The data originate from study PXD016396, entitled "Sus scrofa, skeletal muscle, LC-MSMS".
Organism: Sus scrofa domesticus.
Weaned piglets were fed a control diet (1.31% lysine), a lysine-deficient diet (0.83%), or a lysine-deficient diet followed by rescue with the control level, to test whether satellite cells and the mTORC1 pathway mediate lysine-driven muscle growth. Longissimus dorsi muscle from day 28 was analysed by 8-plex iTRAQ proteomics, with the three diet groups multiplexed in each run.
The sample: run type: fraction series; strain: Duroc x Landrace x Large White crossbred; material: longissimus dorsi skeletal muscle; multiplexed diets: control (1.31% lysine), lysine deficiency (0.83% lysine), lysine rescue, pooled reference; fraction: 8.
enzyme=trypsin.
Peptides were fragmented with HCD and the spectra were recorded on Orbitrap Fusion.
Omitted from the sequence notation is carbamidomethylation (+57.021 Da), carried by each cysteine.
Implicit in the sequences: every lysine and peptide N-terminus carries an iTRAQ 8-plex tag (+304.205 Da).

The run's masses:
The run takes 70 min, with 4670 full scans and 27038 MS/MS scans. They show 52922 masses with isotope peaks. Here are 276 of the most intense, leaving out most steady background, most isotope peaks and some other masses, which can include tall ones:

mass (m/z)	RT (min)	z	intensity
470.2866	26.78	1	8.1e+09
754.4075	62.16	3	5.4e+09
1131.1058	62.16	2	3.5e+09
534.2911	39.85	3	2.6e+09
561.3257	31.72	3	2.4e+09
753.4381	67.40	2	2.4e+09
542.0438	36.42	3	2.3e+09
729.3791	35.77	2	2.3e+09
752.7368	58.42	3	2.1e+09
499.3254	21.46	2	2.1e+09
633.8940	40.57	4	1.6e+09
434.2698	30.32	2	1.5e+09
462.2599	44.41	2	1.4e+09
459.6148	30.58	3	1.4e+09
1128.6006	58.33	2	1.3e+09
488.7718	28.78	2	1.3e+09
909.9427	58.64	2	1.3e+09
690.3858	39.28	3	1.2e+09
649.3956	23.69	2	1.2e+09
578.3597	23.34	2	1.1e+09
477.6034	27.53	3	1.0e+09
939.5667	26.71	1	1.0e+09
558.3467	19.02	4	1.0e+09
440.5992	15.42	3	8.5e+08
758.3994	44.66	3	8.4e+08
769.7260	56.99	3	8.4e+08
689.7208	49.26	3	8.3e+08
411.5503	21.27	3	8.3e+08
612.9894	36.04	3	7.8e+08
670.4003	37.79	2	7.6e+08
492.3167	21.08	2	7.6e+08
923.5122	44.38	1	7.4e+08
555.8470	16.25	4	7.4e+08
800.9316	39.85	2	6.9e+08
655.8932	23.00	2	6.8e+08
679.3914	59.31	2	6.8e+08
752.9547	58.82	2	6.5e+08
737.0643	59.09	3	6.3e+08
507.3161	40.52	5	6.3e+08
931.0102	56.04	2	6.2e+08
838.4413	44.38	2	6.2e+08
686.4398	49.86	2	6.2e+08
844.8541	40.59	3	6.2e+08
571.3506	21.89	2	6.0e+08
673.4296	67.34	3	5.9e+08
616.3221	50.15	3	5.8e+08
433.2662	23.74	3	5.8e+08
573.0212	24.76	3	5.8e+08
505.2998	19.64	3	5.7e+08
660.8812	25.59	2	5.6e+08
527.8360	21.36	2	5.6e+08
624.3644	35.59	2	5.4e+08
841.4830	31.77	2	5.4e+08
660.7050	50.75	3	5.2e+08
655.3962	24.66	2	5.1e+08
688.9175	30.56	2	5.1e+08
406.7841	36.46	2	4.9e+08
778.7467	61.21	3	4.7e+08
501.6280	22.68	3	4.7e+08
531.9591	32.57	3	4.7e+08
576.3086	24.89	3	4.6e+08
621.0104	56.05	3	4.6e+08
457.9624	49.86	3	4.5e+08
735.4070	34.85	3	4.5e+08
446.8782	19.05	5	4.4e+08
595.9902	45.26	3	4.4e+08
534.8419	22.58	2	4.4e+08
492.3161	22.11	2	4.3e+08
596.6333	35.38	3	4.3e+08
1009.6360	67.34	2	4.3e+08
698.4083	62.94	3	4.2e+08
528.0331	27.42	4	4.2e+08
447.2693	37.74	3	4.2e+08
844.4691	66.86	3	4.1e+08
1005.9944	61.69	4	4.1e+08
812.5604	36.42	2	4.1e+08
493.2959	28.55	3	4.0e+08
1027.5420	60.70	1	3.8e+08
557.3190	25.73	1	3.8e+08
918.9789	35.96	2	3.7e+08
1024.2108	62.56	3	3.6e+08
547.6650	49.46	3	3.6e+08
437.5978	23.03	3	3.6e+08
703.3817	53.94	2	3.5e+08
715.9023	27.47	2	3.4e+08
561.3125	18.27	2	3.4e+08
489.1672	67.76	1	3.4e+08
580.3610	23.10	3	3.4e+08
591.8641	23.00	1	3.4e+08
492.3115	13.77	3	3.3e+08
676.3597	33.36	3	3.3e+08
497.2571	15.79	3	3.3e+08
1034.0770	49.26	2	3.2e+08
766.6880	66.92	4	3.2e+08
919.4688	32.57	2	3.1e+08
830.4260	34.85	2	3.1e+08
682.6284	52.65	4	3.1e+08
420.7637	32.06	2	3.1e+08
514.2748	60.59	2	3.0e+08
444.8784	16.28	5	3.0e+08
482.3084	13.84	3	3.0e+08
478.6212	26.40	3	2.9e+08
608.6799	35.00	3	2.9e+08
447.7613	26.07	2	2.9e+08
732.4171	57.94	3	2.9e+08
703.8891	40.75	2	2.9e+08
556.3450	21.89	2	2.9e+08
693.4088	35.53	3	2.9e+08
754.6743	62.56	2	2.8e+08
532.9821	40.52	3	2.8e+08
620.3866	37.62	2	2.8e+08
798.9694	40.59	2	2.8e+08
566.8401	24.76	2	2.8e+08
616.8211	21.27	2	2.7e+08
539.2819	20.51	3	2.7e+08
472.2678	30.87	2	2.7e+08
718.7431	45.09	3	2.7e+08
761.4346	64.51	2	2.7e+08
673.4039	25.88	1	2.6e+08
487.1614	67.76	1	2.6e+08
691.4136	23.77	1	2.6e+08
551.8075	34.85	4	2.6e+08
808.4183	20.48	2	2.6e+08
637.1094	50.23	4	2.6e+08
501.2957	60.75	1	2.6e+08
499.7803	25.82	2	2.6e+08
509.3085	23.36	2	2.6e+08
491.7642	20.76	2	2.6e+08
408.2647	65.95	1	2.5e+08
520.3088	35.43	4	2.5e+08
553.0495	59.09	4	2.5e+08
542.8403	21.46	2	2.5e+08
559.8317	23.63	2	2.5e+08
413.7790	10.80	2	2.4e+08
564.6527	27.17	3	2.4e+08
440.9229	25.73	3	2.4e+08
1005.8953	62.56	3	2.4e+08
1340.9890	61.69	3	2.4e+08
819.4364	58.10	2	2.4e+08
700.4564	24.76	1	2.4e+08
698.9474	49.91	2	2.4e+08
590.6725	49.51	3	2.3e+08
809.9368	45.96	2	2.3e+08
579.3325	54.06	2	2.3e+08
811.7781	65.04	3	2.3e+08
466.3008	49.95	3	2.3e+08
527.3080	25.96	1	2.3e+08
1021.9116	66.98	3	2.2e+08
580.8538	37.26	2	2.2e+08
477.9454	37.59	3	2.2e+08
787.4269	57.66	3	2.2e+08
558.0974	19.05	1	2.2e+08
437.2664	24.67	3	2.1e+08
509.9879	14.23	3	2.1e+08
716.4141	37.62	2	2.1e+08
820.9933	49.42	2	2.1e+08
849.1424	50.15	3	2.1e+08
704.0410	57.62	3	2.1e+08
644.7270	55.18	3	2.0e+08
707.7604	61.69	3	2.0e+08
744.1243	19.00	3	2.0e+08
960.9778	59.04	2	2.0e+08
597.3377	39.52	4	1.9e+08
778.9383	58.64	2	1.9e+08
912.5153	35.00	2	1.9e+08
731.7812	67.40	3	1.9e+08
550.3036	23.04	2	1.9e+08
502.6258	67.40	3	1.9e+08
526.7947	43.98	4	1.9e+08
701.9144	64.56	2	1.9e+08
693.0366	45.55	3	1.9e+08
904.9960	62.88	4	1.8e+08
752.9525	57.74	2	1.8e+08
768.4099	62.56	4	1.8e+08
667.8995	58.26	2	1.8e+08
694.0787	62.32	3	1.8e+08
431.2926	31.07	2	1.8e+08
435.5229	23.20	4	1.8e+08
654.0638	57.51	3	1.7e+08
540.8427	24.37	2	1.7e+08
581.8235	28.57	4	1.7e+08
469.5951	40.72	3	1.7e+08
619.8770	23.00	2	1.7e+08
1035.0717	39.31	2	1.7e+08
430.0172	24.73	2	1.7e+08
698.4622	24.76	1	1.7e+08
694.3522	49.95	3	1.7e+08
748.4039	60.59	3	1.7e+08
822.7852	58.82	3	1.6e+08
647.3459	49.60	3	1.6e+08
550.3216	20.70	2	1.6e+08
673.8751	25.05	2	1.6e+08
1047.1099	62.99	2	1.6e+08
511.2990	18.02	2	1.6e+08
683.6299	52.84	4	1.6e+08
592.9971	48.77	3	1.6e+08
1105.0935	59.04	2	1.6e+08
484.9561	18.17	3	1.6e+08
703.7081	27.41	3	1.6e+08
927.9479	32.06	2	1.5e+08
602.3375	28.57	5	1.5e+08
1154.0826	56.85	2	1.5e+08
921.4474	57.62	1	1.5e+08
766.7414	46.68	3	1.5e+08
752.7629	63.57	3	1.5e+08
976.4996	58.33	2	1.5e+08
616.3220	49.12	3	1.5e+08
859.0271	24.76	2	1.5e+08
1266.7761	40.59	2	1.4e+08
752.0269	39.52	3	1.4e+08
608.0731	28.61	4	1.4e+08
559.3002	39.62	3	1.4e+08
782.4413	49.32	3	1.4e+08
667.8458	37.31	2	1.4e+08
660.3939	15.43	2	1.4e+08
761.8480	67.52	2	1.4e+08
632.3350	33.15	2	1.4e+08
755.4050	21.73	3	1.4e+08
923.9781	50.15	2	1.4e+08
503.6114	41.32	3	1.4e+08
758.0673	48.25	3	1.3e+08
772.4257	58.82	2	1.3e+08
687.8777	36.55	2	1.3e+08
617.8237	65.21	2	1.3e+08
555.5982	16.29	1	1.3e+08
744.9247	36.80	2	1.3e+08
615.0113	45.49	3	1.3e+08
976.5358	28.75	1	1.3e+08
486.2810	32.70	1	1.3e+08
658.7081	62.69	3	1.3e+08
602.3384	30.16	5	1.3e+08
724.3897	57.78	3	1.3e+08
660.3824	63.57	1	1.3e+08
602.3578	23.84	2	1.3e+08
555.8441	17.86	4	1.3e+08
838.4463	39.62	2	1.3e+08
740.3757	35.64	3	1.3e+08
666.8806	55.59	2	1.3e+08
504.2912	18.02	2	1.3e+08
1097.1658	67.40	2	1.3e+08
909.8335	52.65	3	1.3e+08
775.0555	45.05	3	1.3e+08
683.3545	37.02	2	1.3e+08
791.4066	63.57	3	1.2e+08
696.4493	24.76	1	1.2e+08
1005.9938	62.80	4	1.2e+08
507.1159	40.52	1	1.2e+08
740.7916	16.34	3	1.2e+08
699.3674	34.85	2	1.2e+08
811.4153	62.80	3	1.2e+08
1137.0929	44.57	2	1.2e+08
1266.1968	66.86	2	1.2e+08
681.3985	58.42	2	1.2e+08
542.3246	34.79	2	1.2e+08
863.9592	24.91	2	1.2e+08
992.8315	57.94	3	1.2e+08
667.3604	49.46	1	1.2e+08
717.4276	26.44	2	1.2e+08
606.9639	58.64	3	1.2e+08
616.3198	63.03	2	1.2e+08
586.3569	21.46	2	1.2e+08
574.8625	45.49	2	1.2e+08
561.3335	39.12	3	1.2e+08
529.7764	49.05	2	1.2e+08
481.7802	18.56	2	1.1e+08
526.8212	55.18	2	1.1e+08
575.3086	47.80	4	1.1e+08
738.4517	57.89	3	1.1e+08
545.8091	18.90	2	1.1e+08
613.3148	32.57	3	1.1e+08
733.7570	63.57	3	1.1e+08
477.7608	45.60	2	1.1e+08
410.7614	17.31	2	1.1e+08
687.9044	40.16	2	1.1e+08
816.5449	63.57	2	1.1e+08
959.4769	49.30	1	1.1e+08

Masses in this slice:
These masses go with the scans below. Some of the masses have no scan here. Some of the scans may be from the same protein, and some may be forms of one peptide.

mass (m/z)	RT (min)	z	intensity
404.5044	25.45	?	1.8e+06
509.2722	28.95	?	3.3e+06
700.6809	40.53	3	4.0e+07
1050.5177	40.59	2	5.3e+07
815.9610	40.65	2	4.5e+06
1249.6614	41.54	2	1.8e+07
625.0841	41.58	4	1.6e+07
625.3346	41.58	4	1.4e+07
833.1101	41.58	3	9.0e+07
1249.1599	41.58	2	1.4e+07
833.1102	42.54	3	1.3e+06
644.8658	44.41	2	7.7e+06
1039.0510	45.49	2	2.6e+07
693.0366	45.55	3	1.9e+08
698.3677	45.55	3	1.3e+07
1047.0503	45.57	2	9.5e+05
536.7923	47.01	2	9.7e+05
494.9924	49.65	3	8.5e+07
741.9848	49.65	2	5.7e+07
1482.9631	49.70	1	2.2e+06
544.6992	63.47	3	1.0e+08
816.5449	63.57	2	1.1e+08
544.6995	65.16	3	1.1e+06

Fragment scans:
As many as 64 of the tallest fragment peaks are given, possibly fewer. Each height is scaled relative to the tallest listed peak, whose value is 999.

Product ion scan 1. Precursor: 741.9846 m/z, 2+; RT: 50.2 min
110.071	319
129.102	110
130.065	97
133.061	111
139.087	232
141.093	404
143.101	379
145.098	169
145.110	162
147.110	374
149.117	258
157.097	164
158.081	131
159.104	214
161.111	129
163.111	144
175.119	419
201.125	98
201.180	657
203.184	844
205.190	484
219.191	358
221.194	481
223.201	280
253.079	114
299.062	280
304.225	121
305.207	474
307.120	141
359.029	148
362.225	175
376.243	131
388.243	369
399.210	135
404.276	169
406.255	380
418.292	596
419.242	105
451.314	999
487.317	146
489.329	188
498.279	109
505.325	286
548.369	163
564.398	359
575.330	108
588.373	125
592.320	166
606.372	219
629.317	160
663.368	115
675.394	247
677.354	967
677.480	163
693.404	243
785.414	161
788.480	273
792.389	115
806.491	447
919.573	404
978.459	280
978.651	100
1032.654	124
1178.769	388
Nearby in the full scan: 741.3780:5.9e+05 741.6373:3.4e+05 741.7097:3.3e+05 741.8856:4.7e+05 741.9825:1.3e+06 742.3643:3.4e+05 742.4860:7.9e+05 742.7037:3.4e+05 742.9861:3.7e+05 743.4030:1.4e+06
First choice: TVTSLIIK - 99%
From: Titin (A0A480SN35)
Peaks accounted for:
451.314	y1
564.398	y2
677.480	y3
978.651	y6
406.255	b1
505.325	b2
606.372	b3
693.404	b4
806.491	b5
919.573	b6
1032.654	b7
487.317	b2-18
675.394	b4-18
788.480	b5-18

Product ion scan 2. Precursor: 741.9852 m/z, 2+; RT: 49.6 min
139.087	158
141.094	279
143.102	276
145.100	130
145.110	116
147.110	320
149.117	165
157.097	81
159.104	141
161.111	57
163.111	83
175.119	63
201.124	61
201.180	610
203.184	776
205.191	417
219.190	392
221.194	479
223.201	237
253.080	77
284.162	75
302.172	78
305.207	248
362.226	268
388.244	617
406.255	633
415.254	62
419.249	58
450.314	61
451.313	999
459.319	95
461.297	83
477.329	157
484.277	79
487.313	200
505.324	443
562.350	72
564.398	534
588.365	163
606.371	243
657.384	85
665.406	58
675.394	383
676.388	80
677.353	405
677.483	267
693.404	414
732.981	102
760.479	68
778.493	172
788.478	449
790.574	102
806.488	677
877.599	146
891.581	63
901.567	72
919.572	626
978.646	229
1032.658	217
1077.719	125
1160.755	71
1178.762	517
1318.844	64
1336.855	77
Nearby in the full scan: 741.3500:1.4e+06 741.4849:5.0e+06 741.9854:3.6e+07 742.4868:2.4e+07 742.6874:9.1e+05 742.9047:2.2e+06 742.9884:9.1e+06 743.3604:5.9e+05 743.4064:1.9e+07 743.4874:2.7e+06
The same precursor as scan 1. The peaks in common include scan 1's b4, b5, b6, b7, y1, y2, y3 and y6.
First choice: TVTSLIIK - 99%
From: Titin (A0A480SN35)
Peaks accounted for:
451.313	y1
564.398	y2
677.483	y3
790.574	y4
877.599	y5
978.646	y6
1077.719	y7
406.255	b1
505.324	b2
606.371	b3
693.404	b4
806.488	b5
919.572	b6
1032.658	b7
487.313	b2-18
588.365	b3-18
675.394	b4-18
788.478	b5-18
901.567	b6-18
477.329	a2
665.406	a4
778.493	a5
891.581	a6
732.981	prec-18^2+
201.124	int. VT
302.172	int. TSL
415.254	int. TSLI

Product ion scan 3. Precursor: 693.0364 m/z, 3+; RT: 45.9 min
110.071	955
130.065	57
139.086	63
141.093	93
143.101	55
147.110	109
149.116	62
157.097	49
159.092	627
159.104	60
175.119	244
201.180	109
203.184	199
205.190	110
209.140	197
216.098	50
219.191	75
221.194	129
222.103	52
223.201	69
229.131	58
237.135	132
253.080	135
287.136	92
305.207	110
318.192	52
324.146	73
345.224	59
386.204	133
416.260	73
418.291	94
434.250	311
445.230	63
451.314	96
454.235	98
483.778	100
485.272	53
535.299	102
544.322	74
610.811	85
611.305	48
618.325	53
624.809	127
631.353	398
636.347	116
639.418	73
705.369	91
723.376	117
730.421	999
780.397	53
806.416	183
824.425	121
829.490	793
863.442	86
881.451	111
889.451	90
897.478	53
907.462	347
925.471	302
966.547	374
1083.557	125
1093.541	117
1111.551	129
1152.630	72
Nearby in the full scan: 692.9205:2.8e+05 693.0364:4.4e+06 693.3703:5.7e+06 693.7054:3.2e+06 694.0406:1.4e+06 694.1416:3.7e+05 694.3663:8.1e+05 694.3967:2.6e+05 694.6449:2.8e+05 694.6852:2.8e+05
First choice: ETTSTTWHVVSQAVAR - 99%
From: Titin (A0A480SN35)
Peaks accounted for:
175.119	y1
345.224	y3
416.260	y4
544.322	y5
631.353	y6
730.421	y7
829.490	y8
966.547	y9
483.778	y9^2+
1152.630	y10
434.250	b1
535.299	b2
636.347	b3
723.376	b4
824.425	b5
925.471	b6
1111.551	b7
624.809	b8^2+
229.131	y2-17
618.325	y11-18^2+
705.369	b4-18
806.416	b5-18
907.462	b6-18
1093.541	b7-18
897.478	a6
1083.557	a7
209.140	int. HV-28
216.098	int. SQ
237.135	int. HV
287.136	int. SQA
324.146	int. WH
386.204	int. VSQA
110.071	Imm-H
159.092	Imm-W

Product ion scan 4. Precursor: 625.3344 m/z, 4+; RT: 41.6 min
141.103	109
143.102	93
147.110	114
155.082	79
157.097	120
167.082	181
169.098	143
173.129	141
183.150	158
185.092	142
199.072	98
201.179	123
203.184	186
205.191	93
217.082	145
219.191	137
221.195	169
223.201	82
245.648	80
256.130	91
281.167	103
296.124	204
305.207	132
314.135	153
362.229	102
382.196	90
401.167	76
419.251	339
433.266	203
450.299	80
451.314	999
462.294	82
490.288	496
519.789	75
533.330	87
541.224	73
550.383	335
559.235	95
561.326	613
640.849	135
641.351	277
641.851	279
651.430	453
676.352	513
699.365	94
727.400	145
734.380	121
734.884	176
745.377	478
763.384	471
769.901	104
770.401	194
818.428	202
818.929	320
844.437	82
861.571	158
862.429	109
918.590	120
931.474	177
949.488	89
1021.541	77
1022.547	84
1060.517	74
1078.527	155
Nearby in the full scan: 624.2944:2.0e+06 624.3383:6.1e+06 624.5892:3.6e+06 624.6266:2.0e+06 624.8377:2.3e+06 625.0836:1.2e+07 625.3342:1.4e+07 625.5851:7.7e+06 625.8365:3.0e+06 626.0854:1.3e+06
First choice: NAADSVSEPSESTGPITVK picked at isotope +1 - 99%
From: Titin (A0A480SN35)
Peaks accounted for:
451.314	y1
550.383	y2
651.430	y3
861.571	y5
918.590	y6
818.428	y13^2+
419.251	b1
490.288	b2
561.326	b3
676.352	b4
763.384	b5
949.488	b7
1078.527	b8
745.377	b5-18
844.437	b6-18
931.474	b7-18
1060.517	b8-18
462.294	a2
533.330	a3
155.082	int. GP
157.097	int. PS-28
167.082	int. PS-18
185.092	int. PS
199.072	int. SE-18
217.082	int. SE
256.130	int. TGP
296.124	int. SEP-18
314.135	int. SEP
401.167	int. SEPS
559.235	int. PSESTG
818.929	y13^2+ 13C

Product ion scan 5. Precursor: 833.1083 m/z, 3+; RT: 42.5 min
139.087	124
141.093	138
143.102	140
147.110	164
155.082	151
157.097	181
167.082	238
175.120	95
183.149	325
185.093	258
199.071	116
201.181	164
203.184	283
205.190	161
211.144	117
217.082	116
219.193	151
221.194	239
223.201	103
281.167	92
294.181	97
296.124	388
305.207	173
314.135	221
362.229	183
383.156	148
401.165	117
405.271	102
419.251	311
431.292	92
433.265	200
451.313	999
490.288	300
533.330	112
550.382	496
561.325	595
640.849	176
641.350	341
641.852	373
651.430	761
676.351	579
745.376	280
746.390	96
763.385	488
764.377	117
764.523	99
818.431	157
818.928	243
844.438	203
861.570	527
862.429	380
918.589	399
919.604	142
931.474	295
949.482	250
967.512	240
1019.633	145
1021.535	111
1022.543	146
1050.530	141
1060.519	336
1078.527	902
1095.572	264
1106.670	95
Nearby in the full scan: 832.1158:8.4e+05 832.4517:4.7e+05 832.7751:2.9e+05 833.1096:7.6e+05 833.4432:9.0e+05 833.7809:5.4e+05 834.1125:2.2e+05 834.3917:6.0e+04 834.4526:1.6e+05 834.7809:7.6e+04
First choice: NAADSVSEPSESTGPITVK - 99%
From: Titin (A0A480SN35)
Peaks accounted for:
451.313	y1
550.382	y2
651.430	y3
764.523	y4
861.570	y5
431.292	y5^2+
918.589	y6
1019.633	y7
1106.670	y8
818.431	y13^2+
419.251	b1
490.288	b2
561.325	b3
676.351	b4
763.385	b5
949.482	b7
1078.527	b8
745.376	b5-18
844.438	b6-18
931.474	b7-18
1060.519	b8-18
533.330	a3
1050.530	a8
155.082	int. GP
157.097	int. PS-28
167.082	int. PS-18
183.149	int. PI-28
185.093	int. PS
199.071	int. SE-18
211.144	int. PI
217.082	int. SE
296.124	int. SEP-18
314.135	int. SEP
401.165	int. SEPS
818.928	y13^2+ 13C

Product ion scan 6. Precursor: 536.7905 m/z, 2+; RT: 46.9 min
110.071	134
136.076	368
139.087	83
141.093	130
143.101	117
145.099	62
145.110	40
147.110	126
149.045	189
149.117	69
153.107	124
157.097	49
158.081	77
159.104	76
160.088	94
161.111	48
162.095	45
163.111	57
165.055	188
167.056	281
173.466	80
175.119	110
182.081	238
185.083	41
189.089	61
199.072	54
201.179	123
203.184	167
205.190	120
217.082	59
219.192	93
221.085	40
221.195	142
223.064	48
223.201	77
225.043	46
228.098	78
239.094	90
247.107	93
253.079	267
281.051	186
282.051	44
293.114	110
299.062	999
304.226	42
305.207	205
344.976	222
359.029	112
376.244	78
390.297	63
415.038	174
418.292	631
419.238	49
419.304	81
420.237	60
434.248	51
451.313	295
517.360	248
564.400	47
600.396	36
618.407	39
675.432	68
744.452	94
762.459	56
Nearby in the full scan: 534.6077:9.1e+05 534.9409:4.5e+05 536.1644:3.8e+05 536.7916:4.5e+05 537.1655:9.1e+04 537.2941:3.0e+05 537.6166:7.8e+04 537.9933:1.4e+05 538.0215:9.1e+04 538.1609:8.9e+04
First choice: LVTGSEY - 99%
From: Titin (A0A480SN35)
Peaks accounted for:
182.081	y1
418.292	b1
517.360	b2
618.407	b3
675.432	b4
762.459	b5
293.114	y2-18
600.396	b3-18
744.452	b5-18
390.297	a1
136.076	Imm-Y
305.207	intact tag

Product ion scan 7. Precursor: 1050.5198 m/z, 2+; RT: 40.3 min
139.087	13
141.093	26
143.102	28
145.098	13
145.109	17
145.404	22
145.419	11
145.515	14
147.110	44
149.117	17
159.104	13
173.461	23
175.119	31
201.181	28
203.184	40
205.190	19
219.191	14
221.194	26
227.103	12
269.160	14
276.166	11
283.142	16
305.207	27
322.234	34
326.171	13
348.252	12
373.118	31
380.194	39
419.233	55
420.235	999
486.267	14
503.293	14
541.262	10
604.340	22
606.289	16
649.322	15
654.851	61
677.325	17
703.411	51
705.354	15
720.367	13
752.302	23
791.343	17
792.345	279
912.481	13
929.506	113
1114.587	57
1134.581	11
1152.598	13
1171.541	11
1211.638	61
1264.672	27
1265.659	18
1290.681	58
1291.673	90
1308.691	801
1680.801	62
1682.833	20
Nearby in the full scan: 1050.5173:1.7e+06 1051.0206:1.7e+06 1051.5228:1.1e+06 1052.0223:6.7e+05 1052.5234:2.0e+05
First choice: DPCDPPGQPEVTNITR - 99%
From: Titin (A0A480SN35)
Peaks accounted for:
175.119	y1
276.166	y2
503.293	y4
604.340	y5
703.411	y6
929.506	y8
1114.587	y10
1211.638	y11
1308.691	y12
654.851	y12^2+
1680.801	y15
420.235	b1
677.325	b3
792.345	b4
1171.541	b8
486.267	y4-17
912.481	y8-17
1290.681	y12-18
1291.673	y12-17
649.322	a3
227.103	int. PE
283.142	int. PGQ
326.171	int. PEV
373.118	int. PCD
380.194	int. PPGQ
541.262	int. PEVTN
606.289	int. PPGQPE

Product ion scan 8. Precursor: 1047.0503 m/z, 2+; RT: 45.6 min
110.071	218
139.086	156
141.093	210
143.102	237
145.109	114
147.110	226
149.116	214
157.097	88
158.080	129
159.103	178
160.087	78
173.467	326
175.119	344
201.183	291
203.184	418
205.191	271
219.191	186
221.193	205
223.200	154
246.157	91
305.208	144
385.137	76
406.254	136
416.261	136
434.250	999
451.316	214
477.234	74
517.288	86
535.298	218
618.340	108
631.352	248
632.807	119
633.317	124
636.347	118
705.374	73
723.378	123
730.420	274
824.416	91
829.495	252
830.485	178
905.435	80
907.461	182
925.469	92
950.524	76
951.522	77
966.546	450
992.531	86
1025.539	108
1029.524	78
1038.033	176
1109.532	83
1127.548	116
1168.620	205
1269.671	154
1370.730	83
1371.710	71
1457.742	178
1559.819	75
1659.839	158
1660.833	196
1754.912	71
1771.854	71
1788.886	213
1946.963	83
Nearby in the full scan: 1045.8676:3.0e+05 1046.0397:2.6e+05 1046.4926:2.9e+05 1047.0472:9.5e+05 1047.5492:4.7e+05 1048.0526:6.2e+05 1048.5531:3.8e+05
Relative to scan 3, this peptide measures about 16.00 Da heavier. Recurring here: scan 3's b5, b6, y1, y4, y6, y7, y8 and y9. Shifted by that mass, divided by the ion's charge: scan 3's b7 to 1127.548, b8^2+ to 632.807, y10 to 1168.620.
First choice: ETTSTTW[+15.9949]HVVSQAVAR - 90%
From: Titin (A0A480SN35)
Peaks accounted for:
175.119	y1
246.157	y2
416.261	y4
631.352	y6
730.420	y7
829.495	y8
966.546	y9
1168.620	y10
1269.671	y11
1370.730	y12
1457.742	y13
1659.839	y15
434.250	b1
535.298	b2
636.347	b3
723.378	b4
824.416	b5
925.469	b6
1127.548	b7
632.807	b8^2+
517.288	b2-18
618.340	b3-18
705.374	b4-18
907.461	b6-18
1109.532	b7-18
1660.833	b12-17
406.254	a1
1038.033	prec-18^2+
110.071	Imm-H

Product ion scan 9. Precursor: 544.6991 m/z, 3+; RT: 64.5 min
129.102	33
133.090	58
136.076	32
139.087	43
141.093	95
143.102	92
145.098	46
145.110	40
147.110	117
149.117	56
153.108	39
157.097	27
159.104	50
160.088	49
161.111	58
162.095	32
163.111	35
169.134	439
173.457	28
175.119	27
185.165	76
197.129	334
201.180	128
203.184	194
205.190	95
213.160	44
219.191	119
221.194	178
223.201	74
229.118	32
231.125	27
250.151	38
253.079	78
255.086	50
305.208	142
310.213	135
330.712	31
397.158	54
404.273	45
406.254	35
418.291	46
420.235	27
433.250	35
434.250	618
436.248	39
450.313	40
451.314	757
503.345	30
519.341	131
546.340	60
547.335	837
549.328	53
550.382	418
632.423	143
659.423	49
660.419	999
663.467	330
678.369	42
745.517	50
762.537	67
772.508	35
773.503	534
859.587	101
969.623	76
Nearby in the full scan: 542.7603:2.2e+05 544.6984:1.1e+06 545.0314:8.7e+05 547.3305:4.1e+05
First choice: ELLLPVLVK - 99%
From: Titin (A0A480SN35)
Peaks accounted for:
451.314	y1
550.382	y2
663.467	y3
762.537	y4
859.587	y5
434.250	b1
547.335	b2
660.419	b3
773.503	b4
969.623	b6
406.254	a1
519.341	a2
632.423	a3
169.134	int. PV-28
185.165	int. VL-28
197.129	int. PV
213.160	int. VL
310.213	int. LPV

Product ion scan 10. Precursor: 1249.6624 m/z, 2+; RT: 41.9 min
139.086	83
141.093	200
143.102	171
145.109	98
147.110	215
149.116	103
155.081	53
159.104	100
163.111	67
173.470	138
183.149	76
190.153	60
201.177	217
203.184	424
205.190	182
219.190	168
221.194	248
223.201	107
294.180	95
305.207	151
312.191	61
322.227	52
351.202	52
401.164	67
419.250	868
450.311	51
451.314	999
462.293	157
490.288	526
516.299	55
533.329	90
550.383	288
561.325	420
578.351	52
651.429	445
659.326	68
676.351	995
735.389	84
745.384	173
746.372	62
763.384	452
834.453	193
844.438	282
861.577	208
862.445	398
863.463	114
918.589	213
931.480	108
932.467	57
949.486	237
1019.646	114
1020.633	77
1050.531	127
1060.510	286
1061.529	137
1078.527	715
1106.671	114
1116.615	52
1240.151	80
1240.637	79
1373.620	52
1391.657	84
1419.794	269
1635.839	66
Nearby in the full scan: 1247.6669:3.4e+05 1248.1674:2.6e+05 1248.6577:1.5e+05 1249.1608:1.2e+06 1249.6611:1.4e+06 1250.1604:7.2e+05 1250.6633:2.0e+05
First choice: NAADSVSEPSESTGPITVK picked at isotope +1 - 99%
From: Titin (A0A480SN35)
Peaks accounted for:
451.314	y1
550.383	y2
651.429	y3
861.577	y5
918.589	y6
1019.646	y7
1106.671	y8
1419.794	y11
1635.839	y13
419.250	b1
490.288	b2
561.325	b3
676.351	b4
763.384	b5
862.445	b6
949.486	b7
1078.527	b8
1391.657	b11
659.326	b4-17
745.384	b5-18
844.438	b6-18
931.480	b7-18
932.467	b7-17
1060.510	b8-18
1373.620	b11-18
462.293	a2
533.329	a3
735.389	a5
834.453	a6
1050.531	a8
1240.151	prec-18^2+
1240.637	prec-17^2+
155.081	int. GP
294.180	int. PIT-18
312.191	int. PIT
401.164	int. SEPS

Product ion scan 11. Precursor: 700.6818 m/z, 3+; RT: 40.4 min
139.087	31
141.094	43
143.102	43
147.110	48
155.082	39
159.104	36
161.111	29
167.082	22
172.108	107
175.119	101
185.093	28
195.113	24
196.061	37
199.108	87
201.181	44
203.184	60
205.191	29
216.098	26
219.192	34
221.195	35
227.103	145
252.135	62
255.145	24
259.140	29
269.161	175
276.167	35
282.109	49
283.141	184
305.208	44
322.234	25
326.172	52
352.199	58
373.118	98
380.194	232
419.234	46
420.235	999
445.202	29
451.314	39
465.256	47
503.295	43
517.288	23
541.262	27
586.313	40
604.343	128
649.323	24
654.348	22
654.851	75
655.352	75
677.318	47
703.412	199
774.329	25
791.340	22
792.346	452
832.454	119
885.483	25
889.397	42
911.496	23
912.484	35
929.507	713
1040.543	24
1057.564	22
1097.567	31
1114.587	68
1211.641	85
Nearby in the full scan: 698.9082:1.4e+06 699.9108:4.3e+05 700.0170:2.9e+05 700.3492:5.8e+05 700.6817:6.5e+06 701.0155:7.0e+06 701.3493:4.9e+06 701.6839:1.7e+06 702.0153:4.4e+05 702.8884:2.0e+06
Same neutral mass as scan 7, at another charge and at about the same time. The peaks in common include that scan's y2, y4, y5, y6, y8, y10, y11 and y12^2+.
First choice: DPCDPPGQPEVTNITR - 99%
From: Titin (A0A480SN35)
Peaks accounted for:
175.119	y1
276.167	y2
503.295	y4
604.343	y5
703.412	y6
832.454	y7
929.507	y8
465.256	y8^2+
1057.564	y9
1114.587	y10
1211.641	y11
654.851	y12^2+
517.288	b2
677.318	b3
792.346	b4
889.397	b5
259.140	y2-17
911.496	y8-18
912.484	y8-17
1040.543	y9-17
1097.567	y10-17
649.323	a3
155.082	int. PG
195.113	int. PP
199.108	int. PE-28
216.098	int. TN
227.103	int. PE
252.135	int. PPG
283.141	int. PGQ
326.172	int. PEV
373.118	int. PCD
380.194	int. PPGQ
541.262	int. PEVTN
654.348	int. PEVTNI
655.352	y12^2+ 13C

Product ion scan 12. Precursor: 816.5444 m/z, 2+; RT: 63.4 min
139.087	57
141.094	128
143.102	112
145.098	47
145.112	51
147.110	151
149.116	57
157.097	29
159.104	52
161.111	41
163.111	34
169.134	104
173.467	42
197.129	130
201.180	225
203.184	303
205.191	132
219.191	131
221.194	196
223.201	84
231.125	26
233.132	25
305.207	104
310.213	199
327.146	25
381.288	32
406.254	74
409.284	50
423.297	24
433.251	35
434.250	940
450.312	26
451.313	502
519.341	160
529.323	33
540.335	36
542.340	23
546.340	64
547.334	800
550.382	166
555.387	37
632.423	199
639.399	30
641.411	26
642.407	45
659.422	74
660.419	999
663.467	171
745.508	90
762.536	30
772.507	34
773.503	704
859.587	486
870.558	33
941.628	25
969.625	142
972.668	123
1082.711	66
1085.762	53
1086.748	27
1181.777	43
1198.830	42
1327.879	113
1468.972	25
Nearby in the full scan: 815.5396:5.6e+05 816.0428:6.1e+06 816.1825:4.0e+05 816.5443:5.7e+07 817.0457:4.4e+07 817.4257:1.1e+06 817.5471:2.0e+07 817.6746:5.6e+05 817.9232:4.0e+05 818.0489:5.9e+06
Same neutral mass as scan 9, at another charge. Shared peaks include that scan's b3, b4, b6, y1, y2, y3, y4 and y5.
First choice: ELLLPVLVK - 99%
From: Titin (A0A480SN35)
Peaks accounted for:
451.313	y1
550.382	y2
663.467	y3
762.536	y4
859.587	y5
972.668	y6
1085.762	y7
1198.830	y8
434.250	b1
547.334	b2
660.419	b3
773.503	b4
870.558	b5
969.625	b6
1082.711	b7
1181.777	b8
745.508	y4-17
529.323	b2-18
642.407	b3-18
406.254	a1
519.341	a2
632.423	a3
941.628	a6
169.134	int. PV-28
197.129	int. PV
310.213	int. LPV
423.297	int. LLPV

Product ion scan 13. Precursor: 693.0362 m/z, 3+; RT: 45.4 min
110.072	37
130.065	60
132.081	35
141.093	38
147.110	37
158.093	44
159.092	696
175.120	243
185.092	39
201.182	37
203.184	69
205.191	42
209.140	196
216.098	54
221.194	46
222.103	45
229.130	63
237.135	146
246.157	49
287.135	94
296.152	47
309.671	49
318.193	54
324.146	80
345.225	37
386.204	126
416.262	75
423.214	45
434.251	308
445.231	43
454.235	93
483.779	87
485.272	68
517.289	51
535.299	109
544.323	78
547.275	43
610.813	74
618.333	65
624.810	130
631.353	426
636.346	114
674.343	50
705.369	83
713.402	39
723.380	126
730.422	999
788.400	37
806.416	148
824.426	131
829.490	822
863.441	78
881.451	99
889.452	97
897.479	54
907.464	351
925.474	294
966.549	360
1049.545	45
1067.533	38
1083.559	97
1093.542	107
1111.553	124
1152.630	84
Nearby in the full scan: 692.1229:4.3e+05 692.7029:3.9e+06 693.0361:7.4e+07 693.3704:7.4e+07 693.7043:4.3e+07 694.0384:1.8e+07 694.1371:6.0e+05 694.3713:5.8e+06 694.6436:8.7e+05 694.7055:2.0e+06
Same precursor as scan 3 and at about the same time. The peaks in common include that scan's y4, y5, y6, y7, y8, y9, y9^2+ and y10.
First choice: ETTSTTWHVVSQAVAR - 99%
From: Titin (A0A480SN35)
Peaks accounted for:
175.120	y1
246.157	y2
345.225	y3
416.262	y4
544.323	y5
631.353	y6
730.422	y7
829.490	y8
966.549	y9
483.779	y9^2+
1152.630	y10
434.251	b1
535.299	b2
636.346	b3
723.380	b4
824.426	b5
925.474	b6
1111.553	b7
624.810	b8^2+
674.343	b9^2+
158.093	y1-17
229.130	y2-17
713.402	y7-17
517.289	b2-18
618.333	b3-18
705.369	b4-18
806.416	b5-18
907.464	b6-18
1093.542	b7-18
897.479	a6
1083.559	a7
209.140	int. HV-28
216.098	int. SQ
237.135	int. HV
287.135	int. SQA
296.152	int. WH-28
324.146	int. WH
386.204	int. VSQA
423.214	int. WHV
110.072	Imm-H
159.092	Imm-W

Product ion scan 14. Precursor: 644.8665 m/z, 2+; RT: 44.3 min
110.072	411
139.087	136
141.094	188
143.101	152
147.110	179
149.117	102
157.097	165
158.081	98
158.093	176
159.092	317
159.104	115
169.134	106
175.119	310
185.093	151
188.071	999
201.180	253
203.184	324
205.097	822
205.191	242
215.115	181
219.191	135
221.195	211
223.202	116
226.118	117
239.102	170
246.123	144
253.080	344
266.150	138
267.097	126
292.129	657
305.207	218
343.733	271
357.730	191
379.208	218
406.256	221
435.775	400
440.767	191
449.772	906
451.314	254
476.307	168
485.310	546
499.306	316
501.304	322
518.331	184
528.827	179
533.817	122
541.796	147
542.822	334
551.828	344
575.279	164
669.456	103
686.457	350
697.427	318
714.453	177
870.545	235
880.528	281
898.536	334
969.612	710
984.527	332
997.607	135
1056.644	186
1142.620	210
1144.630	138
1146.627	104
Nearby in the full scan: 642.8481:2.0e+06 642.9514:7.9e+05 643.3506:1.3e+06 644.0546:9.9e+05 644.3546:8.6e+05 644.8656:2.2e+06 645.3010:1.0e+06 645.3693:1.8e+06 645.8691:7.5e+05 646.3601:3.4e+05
First choice: GRPVPSVSW - 99%
From: Titin (A0A480SN35)
Peaks accounted for:
205.097	y1
292.129	y2
575.279	y5
518.331	b2
714.453	b4
357.730	b4^2+
406.256	b5^2+
898.536	b6
449.772	b6^2+
997.607	b7
499.306	b7^2+
542.822	b8^2+
501.304	b2-17
697.427	b4-17
880.528	b6-18
440.767	b6-18^2+
533.817	b8-18^2+
686.457	a4
870.545	a6
969.612	a7
159.092	Imm-W

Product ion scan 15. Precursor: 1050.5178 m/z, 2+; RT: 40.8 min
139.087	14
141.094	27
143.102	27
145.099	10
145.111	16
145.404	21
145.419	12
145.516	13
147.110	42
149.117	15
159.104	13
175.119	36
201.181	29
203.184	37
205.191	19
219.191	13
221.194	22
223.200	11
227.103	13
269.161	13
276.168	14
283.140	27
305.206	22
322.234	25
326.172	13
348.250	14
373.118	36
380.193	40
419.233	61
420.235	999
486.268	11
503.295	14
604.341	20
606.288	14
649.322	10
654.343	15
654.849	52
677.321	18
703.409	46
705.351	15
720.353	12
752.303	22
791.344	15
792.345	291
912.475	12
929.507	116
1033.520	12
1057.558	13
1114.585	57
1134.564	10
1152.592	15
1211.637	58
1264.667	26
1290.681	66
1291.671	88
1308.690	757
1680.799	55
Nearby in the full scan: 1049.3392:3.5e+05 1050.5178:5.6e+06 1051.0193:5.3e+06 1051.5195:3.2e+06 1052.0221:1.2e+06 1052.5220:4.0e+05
Same neutral mass as scan 11, at another charge and at about the same time. Shared peaks include that scan's y4, y5, y6, y8, y9, y10, y11 and y12^2+.
First choice: DPCDPPGQPEVTNITR - 99%
From: Titin (A0A480SN35)
Peaks accounted for:
175.119	y1
276.168	y2
503.295	y4
604.341	y5
703.409	y6
929.507	y8
1057.558	y9
1114.585	y10
1211.637	y11
1308.690	y12
654.849	y12^2+
1680.799	y15
420.235	b1
677.321	b3
792.345	b4
486.268	y4-17
912.475	y8-17
1290.681	y12-18
1291.671	y12-17
649.322	a3
227.103	int. PE
283.140	int. PGQ
326.172	int. PEV
373.118	int. PCD
380.193	int. PPGQ
606.288	int. PPGQPE
654.343	int. PEVTNI

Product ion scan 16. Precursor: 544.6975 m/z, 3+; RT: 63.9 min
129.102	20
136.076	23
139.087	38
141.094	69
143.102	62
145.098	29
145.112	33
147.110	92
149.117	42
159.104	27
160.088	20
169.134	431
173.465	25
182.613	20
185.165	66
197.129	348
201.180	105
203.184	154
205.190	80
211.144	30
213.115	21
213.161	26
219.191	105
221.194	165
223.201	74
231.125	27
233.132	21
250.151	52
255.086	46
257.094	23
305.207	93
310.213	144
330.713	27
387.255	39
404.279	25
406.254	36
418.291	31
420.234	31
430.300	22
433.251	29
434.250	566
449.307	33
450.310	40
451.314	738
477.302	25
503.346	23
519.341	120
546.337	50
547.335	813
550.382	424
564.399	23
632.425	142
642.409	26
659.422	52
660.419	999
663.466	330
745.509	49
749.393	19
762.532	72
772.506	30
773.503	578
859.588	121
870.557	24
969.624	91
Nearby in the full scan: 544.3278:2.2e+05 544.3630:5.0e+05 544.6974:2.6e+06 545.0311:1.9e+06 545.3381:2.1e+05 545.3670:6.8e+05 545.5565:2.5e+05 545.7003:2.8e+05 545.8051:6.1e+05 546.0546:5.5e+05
The same neutral mass as scan 12, at another charge. Shared peaks include that scan's b4, b5, b6, y1, y2, y3, y4 and y5.
First choice: ELLLPVLVK - 99%
From: Titin (A0A480SN35)
Peaks accounted for:
451.314	y1
550.382	y2
663.466	y3
762.532	y4
859.588	y5
430.300	y5^2+
434.250	b1
547.335	b2
660.419	b3
773.503	b4
870.557	b5
969.624	b6
745.509	y4-17
642.409	b3-18
406.254	a1
519.341	a2
632.425	a3
169.134	int. PV-28
197.129	int. PV
211.144	int. LP
310.213	int. LPV

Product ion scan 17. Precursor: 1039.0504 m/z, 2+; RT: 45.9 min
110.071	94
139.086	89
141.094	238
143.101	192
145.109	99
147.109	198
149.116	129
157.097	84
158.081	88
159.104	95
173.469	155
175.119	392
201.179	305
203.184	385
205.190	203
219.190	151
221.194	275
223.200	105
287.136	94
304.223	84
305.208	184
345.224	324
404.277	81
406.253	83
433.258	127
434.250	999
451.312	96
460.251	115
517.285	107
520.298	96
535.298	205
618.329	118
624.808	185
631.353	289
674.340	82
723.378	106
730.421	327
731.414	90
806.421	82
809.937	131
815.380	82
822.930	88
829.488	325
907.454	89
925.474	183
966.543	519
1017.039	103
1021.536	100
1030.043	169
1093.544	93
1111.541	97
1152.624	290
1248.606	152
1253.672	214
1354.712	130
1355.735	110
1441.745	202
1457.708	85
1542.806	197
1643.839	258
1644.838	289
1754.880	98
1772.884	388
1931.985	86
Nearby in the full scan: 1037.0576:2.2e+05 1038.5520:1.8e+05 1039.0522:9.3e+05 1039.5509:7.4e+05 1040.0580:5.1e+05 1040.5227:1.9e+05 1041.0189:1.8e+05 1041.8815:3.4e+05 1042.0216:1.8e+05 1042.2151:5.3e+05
Same neutral mass as scan 13, in a different charge state and at about the same time. The peaks in common include that scan's b9^2+, y1, y3, y6, y7, y8, y9 and y10.
First choice: ETTSTTWHVVSQAVAR - 99%
From: Titin (A0A480SN35)
Peaks accounted for:
175.119	y1
345.224	y3
631.353	y6
730.421	y7
829.488	y8
966.543	y9
1152.624	y10
1253.672	y11
1354.712	y12
1441.745	y13
1542.806	y14
1643.839	y15
434.250	b1
535.298	b2
723.378	b4
925.474	b6
1111.541	b7
1248.606	b8
624.808	b8^2+
674.340	b9^2+
517.285	b2-18
618.329	b3-18
806.421	b5-18
907.454	b6-18
1093.544	b7-18
1644.838	b12-17
406.253	a1
1030.043	prec-18^2+
287.136	int. SQA
110.071	Imm-H

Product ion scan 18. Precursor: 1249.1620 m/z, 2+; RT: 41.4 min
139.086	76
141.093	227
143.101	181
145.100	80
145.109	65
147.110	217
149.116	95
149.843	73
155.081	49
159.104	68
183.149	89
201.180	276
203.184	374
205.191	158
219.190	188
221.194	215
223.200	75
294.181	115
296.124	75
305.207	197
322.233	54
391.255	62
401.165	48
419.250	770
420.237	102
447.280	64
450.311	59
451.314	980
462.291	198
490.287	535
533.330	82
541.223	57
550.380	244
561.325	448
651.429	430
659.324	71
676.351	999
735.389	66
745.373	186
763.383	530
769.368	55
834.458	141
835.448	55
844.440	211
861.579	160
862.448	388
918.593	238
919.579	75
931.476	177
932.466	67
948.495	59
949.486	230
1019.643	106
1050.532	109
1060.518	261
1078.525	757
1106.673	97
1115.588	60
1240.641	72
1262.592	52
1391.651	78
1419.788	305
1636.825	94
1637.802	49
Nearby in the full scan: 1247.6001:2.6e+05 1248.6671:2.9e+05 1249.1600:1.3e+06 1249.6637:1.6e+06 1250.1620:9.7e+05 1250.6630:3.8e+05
The same neutral mass as scan 5, in a different charge state. The peaks in common include scan 5's b8, y1, y2, y3, y5, y6, y7 and y8.
First choice: NAADSVSEPSESTGPITVK - 99%
From: Titin (A0A480SN35)
Peaks accounted for:
451.314	y1
550.380	y2
651.429	y3
861.579	y5
918.593	y6
1019.643	y7
1106.673	y8
1419.788	y11
419.250	b1
490.287	b2
561.325	b3
676.351	b4
763.383	b5
862.448	b6
949.486	b7
1078.525	b8
1262.592	b10
1391.651	b11
659.324	b4-17
745.373	b5-18
844.440	b6-18
931.476	b7-18
932.466	b7-17
1060.518	b8-18
391.255	a1
462.291	a2
533.330	a3
735.389	a5
834.458	a6
1050.532	a8
1240.641	prec-17^2+
155.081	int. GP
401.165	int. SEPS

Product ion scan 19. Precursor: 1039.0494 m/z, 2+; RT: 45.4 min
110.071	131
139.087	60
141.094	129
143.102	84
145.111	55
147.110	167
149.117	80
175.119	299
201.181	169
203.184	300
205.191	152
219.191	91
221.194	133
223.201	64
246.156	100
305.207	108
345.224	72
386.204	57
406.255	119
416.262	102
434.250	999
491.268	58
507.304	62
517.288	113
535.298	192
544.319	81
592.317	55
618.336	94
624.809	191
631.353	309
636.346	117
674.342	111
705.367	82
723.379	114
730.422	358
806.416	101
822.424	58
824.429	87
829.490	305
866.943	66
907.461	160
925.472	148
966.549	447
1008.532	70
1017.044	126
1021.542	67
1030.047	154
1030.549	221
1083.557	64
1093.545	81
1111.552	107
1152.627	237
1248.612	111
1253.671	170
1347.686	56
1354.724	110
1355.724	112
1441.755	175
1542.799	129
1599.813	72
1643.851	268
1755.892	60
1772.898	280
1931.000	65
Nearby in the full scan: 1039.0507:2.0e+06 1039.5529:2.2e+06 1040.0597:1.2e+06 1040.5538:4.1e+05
The same precursor as scan 17. Shared peaks include scan 17's y8, y9, y10, y11, y12, y13, y14 and y15.
First choice: ETTSTTWHVVSQAVAR - 99%
From: Titin (A0A480SN35)
Peaks accounted for:
175.119	y1
246.156	y2
345.224	y3
416.262	y4
544.319	y5
631.353	y6
730.422	y7
829.490	y8
966.549	y9
1152.627	y10
1253.671	y11
1354.724	y12
1441.755	y13
1542.799	y14
1643.851	y15
822.424	y15^2+
434.250	b1
535.298	b2
636.346	b3
723.379	b4
824.429	b5
925.472	b6
1111.552	b7
1248.612	b8
624.809	b8^2+
1347.686	b9
674.342	b9^2+
866.943	b13^2+
517.288	b2-18
618.336	b3-18
705.367	b4-18
806.416	b5-18
907.461	b6-18
1093.545	b7-18
406.255	a1
507.304	a2
1083.557	a7
1030.047	prec-18^2+
1030.549	prec-17^2+
386.204	int. VSQA
110.071	Imm-H
1355.724	y12 13C

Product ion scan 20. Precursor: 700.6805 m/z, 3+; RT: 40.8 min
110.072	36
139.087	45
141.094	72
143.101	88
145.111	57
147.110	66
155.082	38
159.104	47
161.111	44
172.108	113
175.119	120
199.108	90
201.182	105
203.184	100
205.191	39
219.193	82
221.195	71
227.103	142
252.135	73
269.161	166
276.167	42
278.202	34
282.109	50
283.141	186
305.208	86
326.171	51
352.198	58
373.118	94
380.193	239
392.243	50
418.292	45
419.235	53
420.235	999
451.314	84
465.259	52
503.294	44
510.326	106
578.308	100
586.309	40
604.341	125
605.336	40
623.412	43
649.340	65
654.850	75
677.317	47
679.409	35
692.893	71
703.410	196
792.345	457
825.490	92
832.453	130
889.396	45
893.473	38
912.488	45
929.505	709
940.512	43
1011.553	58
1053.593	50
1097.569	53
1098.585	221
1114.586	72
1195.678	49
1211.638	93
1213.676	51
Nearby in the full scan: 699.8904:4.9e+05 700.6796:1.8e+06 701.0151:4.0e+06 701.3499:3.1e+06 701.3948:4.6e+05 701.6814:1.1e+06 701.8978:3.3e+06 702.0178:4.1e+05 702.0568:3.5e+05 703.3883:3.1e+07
The same neutral mass as scan 15, at another charge and at about the same time. The peaks in common include scan 15's y2, y4, y5, y6, y8, y10, y11 and y12^2+.
First choice: DPCDPPGQPEVTNITR - 99%
From: Titin (A0A480SN35)
Peaks accounted for:
175.119	y1
276.167	y2
503.294	y4
604.341	y5
703.410	y6
832.453	y7
929.505	y8
465.259	y8^2+
1114.586	y10
1211.638	y11
654.850	y12^2+
677.317	b3
792.345	b4
889.396	b5
1097.569	y10-17
392.243	a1
155.082	int. PG
199.108	int. PE-28
227.103	int. PE
252.135	int. PPG
283.141	int. PGQ
326.171	int. PEV
373.118	int. PCD
380.193	int. PPGQ

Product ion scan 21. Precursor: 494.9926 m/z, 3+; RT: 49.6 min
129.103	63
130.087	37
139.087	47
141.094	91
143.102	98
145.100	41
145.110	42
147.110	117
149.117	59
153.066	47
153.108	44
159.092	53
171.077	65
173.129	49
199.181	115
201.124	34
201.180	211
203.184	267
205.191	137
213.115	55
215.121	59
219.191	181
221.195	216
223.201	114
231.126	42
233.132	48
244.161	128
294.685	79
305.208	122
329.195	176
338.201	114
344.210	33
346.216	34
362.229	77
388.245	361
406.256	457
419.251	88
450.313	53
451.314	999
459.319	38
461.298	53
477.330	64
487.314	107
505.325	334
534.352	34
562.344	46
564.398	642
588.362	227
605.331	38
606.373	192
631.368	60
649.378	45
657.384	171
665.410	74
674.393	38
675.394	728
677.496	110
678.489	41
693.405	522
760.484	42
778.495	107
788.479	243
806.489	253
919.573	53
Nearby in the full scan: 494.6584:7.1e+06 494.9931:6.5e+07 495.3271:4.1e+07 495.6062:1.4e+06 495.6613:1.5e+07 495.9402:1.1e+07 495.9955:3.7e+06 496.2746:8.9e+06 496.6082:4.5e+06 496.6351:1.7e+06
The same neutral mass as scan 2, at another charge and at about the same time. Shared peaks include scan 2's b1, b2, b3, b4, b5, b6, y1 and y2.
First choice: TVTSLIIK - 99%
From: Titin (A0A480SN35)
Peaks accounted for:
451.314	y1
564.398	y2
406.256	b1
505.325	b2
606.373	b3
693.405	b4
806.489	b5
919.573	b6
487.314	b2-18
588.362	b3-18
675.394	b4-18
788.479	b5-18
477.330	a2
665.410	a4
778.495	a5

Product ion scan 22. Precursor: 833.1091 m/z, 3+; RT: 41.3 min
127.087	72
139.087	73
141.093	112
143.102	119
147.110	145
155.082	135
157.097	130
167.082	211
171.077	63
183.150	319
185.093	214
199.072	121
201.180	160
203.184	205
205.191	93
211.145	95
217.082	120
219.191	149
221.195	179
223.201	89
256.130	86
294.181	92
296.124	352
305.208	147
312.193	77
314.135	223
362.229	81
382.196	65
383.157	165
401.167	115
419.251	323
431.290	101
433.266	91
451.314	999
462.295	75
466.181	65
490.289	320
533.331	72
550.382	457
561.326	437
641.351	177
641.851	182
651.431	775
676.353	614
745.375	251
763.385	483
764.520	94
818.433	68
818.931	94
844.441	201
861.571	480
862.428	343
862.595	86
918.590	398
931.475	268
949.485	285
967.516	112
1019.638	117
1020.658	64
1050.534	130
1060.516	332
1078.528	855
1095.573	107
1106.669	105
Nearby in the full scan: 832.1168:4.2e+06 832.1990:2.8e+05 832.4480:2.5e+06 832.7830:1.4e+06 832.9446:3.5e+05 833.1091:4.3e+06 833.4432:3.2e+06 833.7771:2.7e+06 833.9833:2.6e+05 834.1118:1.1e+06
Same precursor as scan 5. Shared peaks include that scan's y3, y4, y5, y5^2+, y6, y7, y8 and y13^2+.
First choice: NAADSVSEPSESTGPITVK - 99%
From: Titin (A0A480SN35)
Peaks accounted for:
451.314	y1
550.382	y2
651.431	y3
764.520	y4
861.571	y5
431.290	y5^2+
918.590	y6
1019.638	y7
1106.669	y8
818.433	y13^2+
419.251	b1
490.289	b2
561.326	b3
676.353	b4
763.385	b5
949.485	b7
1078.528	b8
745.375	b5-18
844.441	b6-18
931.475	b7-18
1060.516	b8-18
462.295	a2
533.331	a3
1050.534	a8
127.087	int. GP-28
155.082	int. GP
157.097	int. PS-28
167.082	int. PS-18
183.150	int. PI-28
185.093	int. PS
199.072	int. SE-18
211.145	int. PI
217.082	int. SE
256.130	int. TGP
296.124	int. SEP-18
314.135	int. SEP
401.167	int. SEPS
818.931	y13^2+ 13C

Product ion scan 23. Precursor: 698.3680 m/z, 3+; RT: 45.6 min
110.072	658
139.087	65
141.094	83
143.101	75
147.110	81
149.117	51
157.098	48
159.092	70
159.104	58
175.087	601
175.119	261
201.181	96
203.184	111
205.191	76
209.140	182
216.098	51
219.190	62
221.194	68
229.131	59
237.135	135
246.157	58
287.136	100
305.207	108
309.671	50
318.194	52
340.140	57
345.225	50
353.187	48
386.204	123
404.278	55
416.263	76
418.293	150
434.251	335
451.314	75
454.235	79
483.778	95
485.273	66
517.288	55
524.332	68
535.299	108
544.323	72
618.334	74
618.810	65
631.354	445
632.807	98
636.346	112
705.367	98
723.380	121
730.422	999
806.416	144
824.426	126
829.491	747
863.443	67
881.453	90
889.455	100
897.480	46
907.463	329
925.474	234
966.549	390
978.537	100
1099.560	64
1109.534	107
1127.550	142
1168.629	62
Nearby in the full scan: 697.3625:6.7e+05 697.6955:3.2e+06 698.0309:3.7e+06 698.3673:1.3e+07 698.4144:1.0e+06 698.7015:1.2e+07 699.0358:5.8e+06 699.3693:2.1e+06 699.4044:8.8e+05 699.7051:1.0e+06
The same neutral mass as scan 8, in a different charge state and at about the same time. Shared peaks include that scan's y1, y2, y4, y6, y7, y8, y9 and y10.
First choice: ETTSTTW[+15.9949]HVVSQAVAR - 90%
From: Titin (A0A480SN35)
Peaks accounted for:
175.119	y1
246.157	y2
345.225	y3
416.263	y4
544.323	y5
631.354	y6
730.422	y7
829.491	y8
966.549	y9
483.778	y9^2+
1168.629	y10
434.251	b1
535.299	b2
636.346	b3
723.380	b4
824.426	b5
925.474	b6
1127.550	b7
632.807	b8^2+
229.131	y2-17
517.288	b2-18
618.334	b3-18
705.367	b4-18
806.416	b5-18
907.463	b6-18
1109.534	b7-18
897.480	a6
1099.560	a7
209.140	int. HV-28
216.098	int. SQ
237.135	int. HV
287.136	int. SQA
340.140	int. W[+15.9949]H
386.204	int. VSQA
110.072	Imm-H
159.092	Imm-W

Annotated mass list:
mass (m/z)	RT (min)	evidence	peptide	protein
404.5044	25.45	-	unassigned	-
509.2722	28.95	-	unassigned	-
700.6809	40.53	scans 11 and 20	DPCDPPGQPEVTNITR	Titin (A0A480SN35)
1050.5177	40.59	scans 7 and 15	DPCDPPGQPEVTNITR	Titin (A0A480SN35)
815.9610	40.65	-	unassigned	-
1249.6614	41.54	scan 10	NAADSVSEPSESTGPITVK picked at isotope +1	Titin (A0A480SN35)
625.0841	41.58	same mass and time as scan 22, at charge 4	NAADSVSEPSESTGPITVK	Titin (A0A480SN35)
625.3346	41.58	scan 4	NAADSVSEPSESTGPITVK picked at isotope +1	Titin (A0A480SN35)
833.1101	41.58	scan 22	NAADSVSEPSESTGPITVK	Titin (A0A480SN35)
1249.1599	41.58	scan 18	NAADSVSEPSESTGPITVK	Titin (A0A480SN35)
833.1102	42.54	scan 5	NAADSVSEPSESTGPITVK	Titin (A0A480SN35)
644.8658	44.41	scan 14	GRPVPSVSW	Titin (A0A480SN35)
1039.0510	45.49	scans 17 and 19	ETTSTTWHVVSQAVAR	Titin (A0A480SN35)
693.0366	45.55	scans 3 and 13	ETTSTTWHVVSQAVAR	Titin (A0A480SN35)
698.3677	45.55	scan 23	ETTSTTW[+15.9949]HVVSQAVAR	Titin (A0A480SN35)
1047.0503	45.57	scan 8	ETTSTTW[+15.9949]HVVSQAVAR	Titin (A0A480SN35)
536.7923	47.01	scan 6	LVTGSEY	Titin (A0A480SN35)
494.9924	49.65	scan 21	TVTSLIIK	Titin (A0A480SN35)
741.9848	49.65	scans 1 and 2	TVTSLIIK	Titin (A0A480SN35)
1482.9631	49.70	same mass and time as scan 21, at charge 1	TVTSLIIK	Titin (A0A480SN35)
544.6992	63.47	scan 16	ELLLPVLVK	Titin (A0A480SN35)
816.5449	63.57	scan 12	ELLLPVLVK	Titin (A0A480SN35)
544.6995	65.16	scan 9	ELLLPVLVK	Titin (A0A480SN35)

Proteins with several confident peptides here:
- Scans 1, 2, 3, 4, 5, 6, 7, 8, 9, 10, 11, 12, 13, 14, 15, 16, 17, 18, 19, 20, 21, 22 and 23: 7 peptides of Titin (A0A480SN35). These scans cover residues 20223-20230, 20303-20318, 20326-20332, 20458-20473, 20538-20556, 20987-20995 and 21235-21243 of its 28113 residues.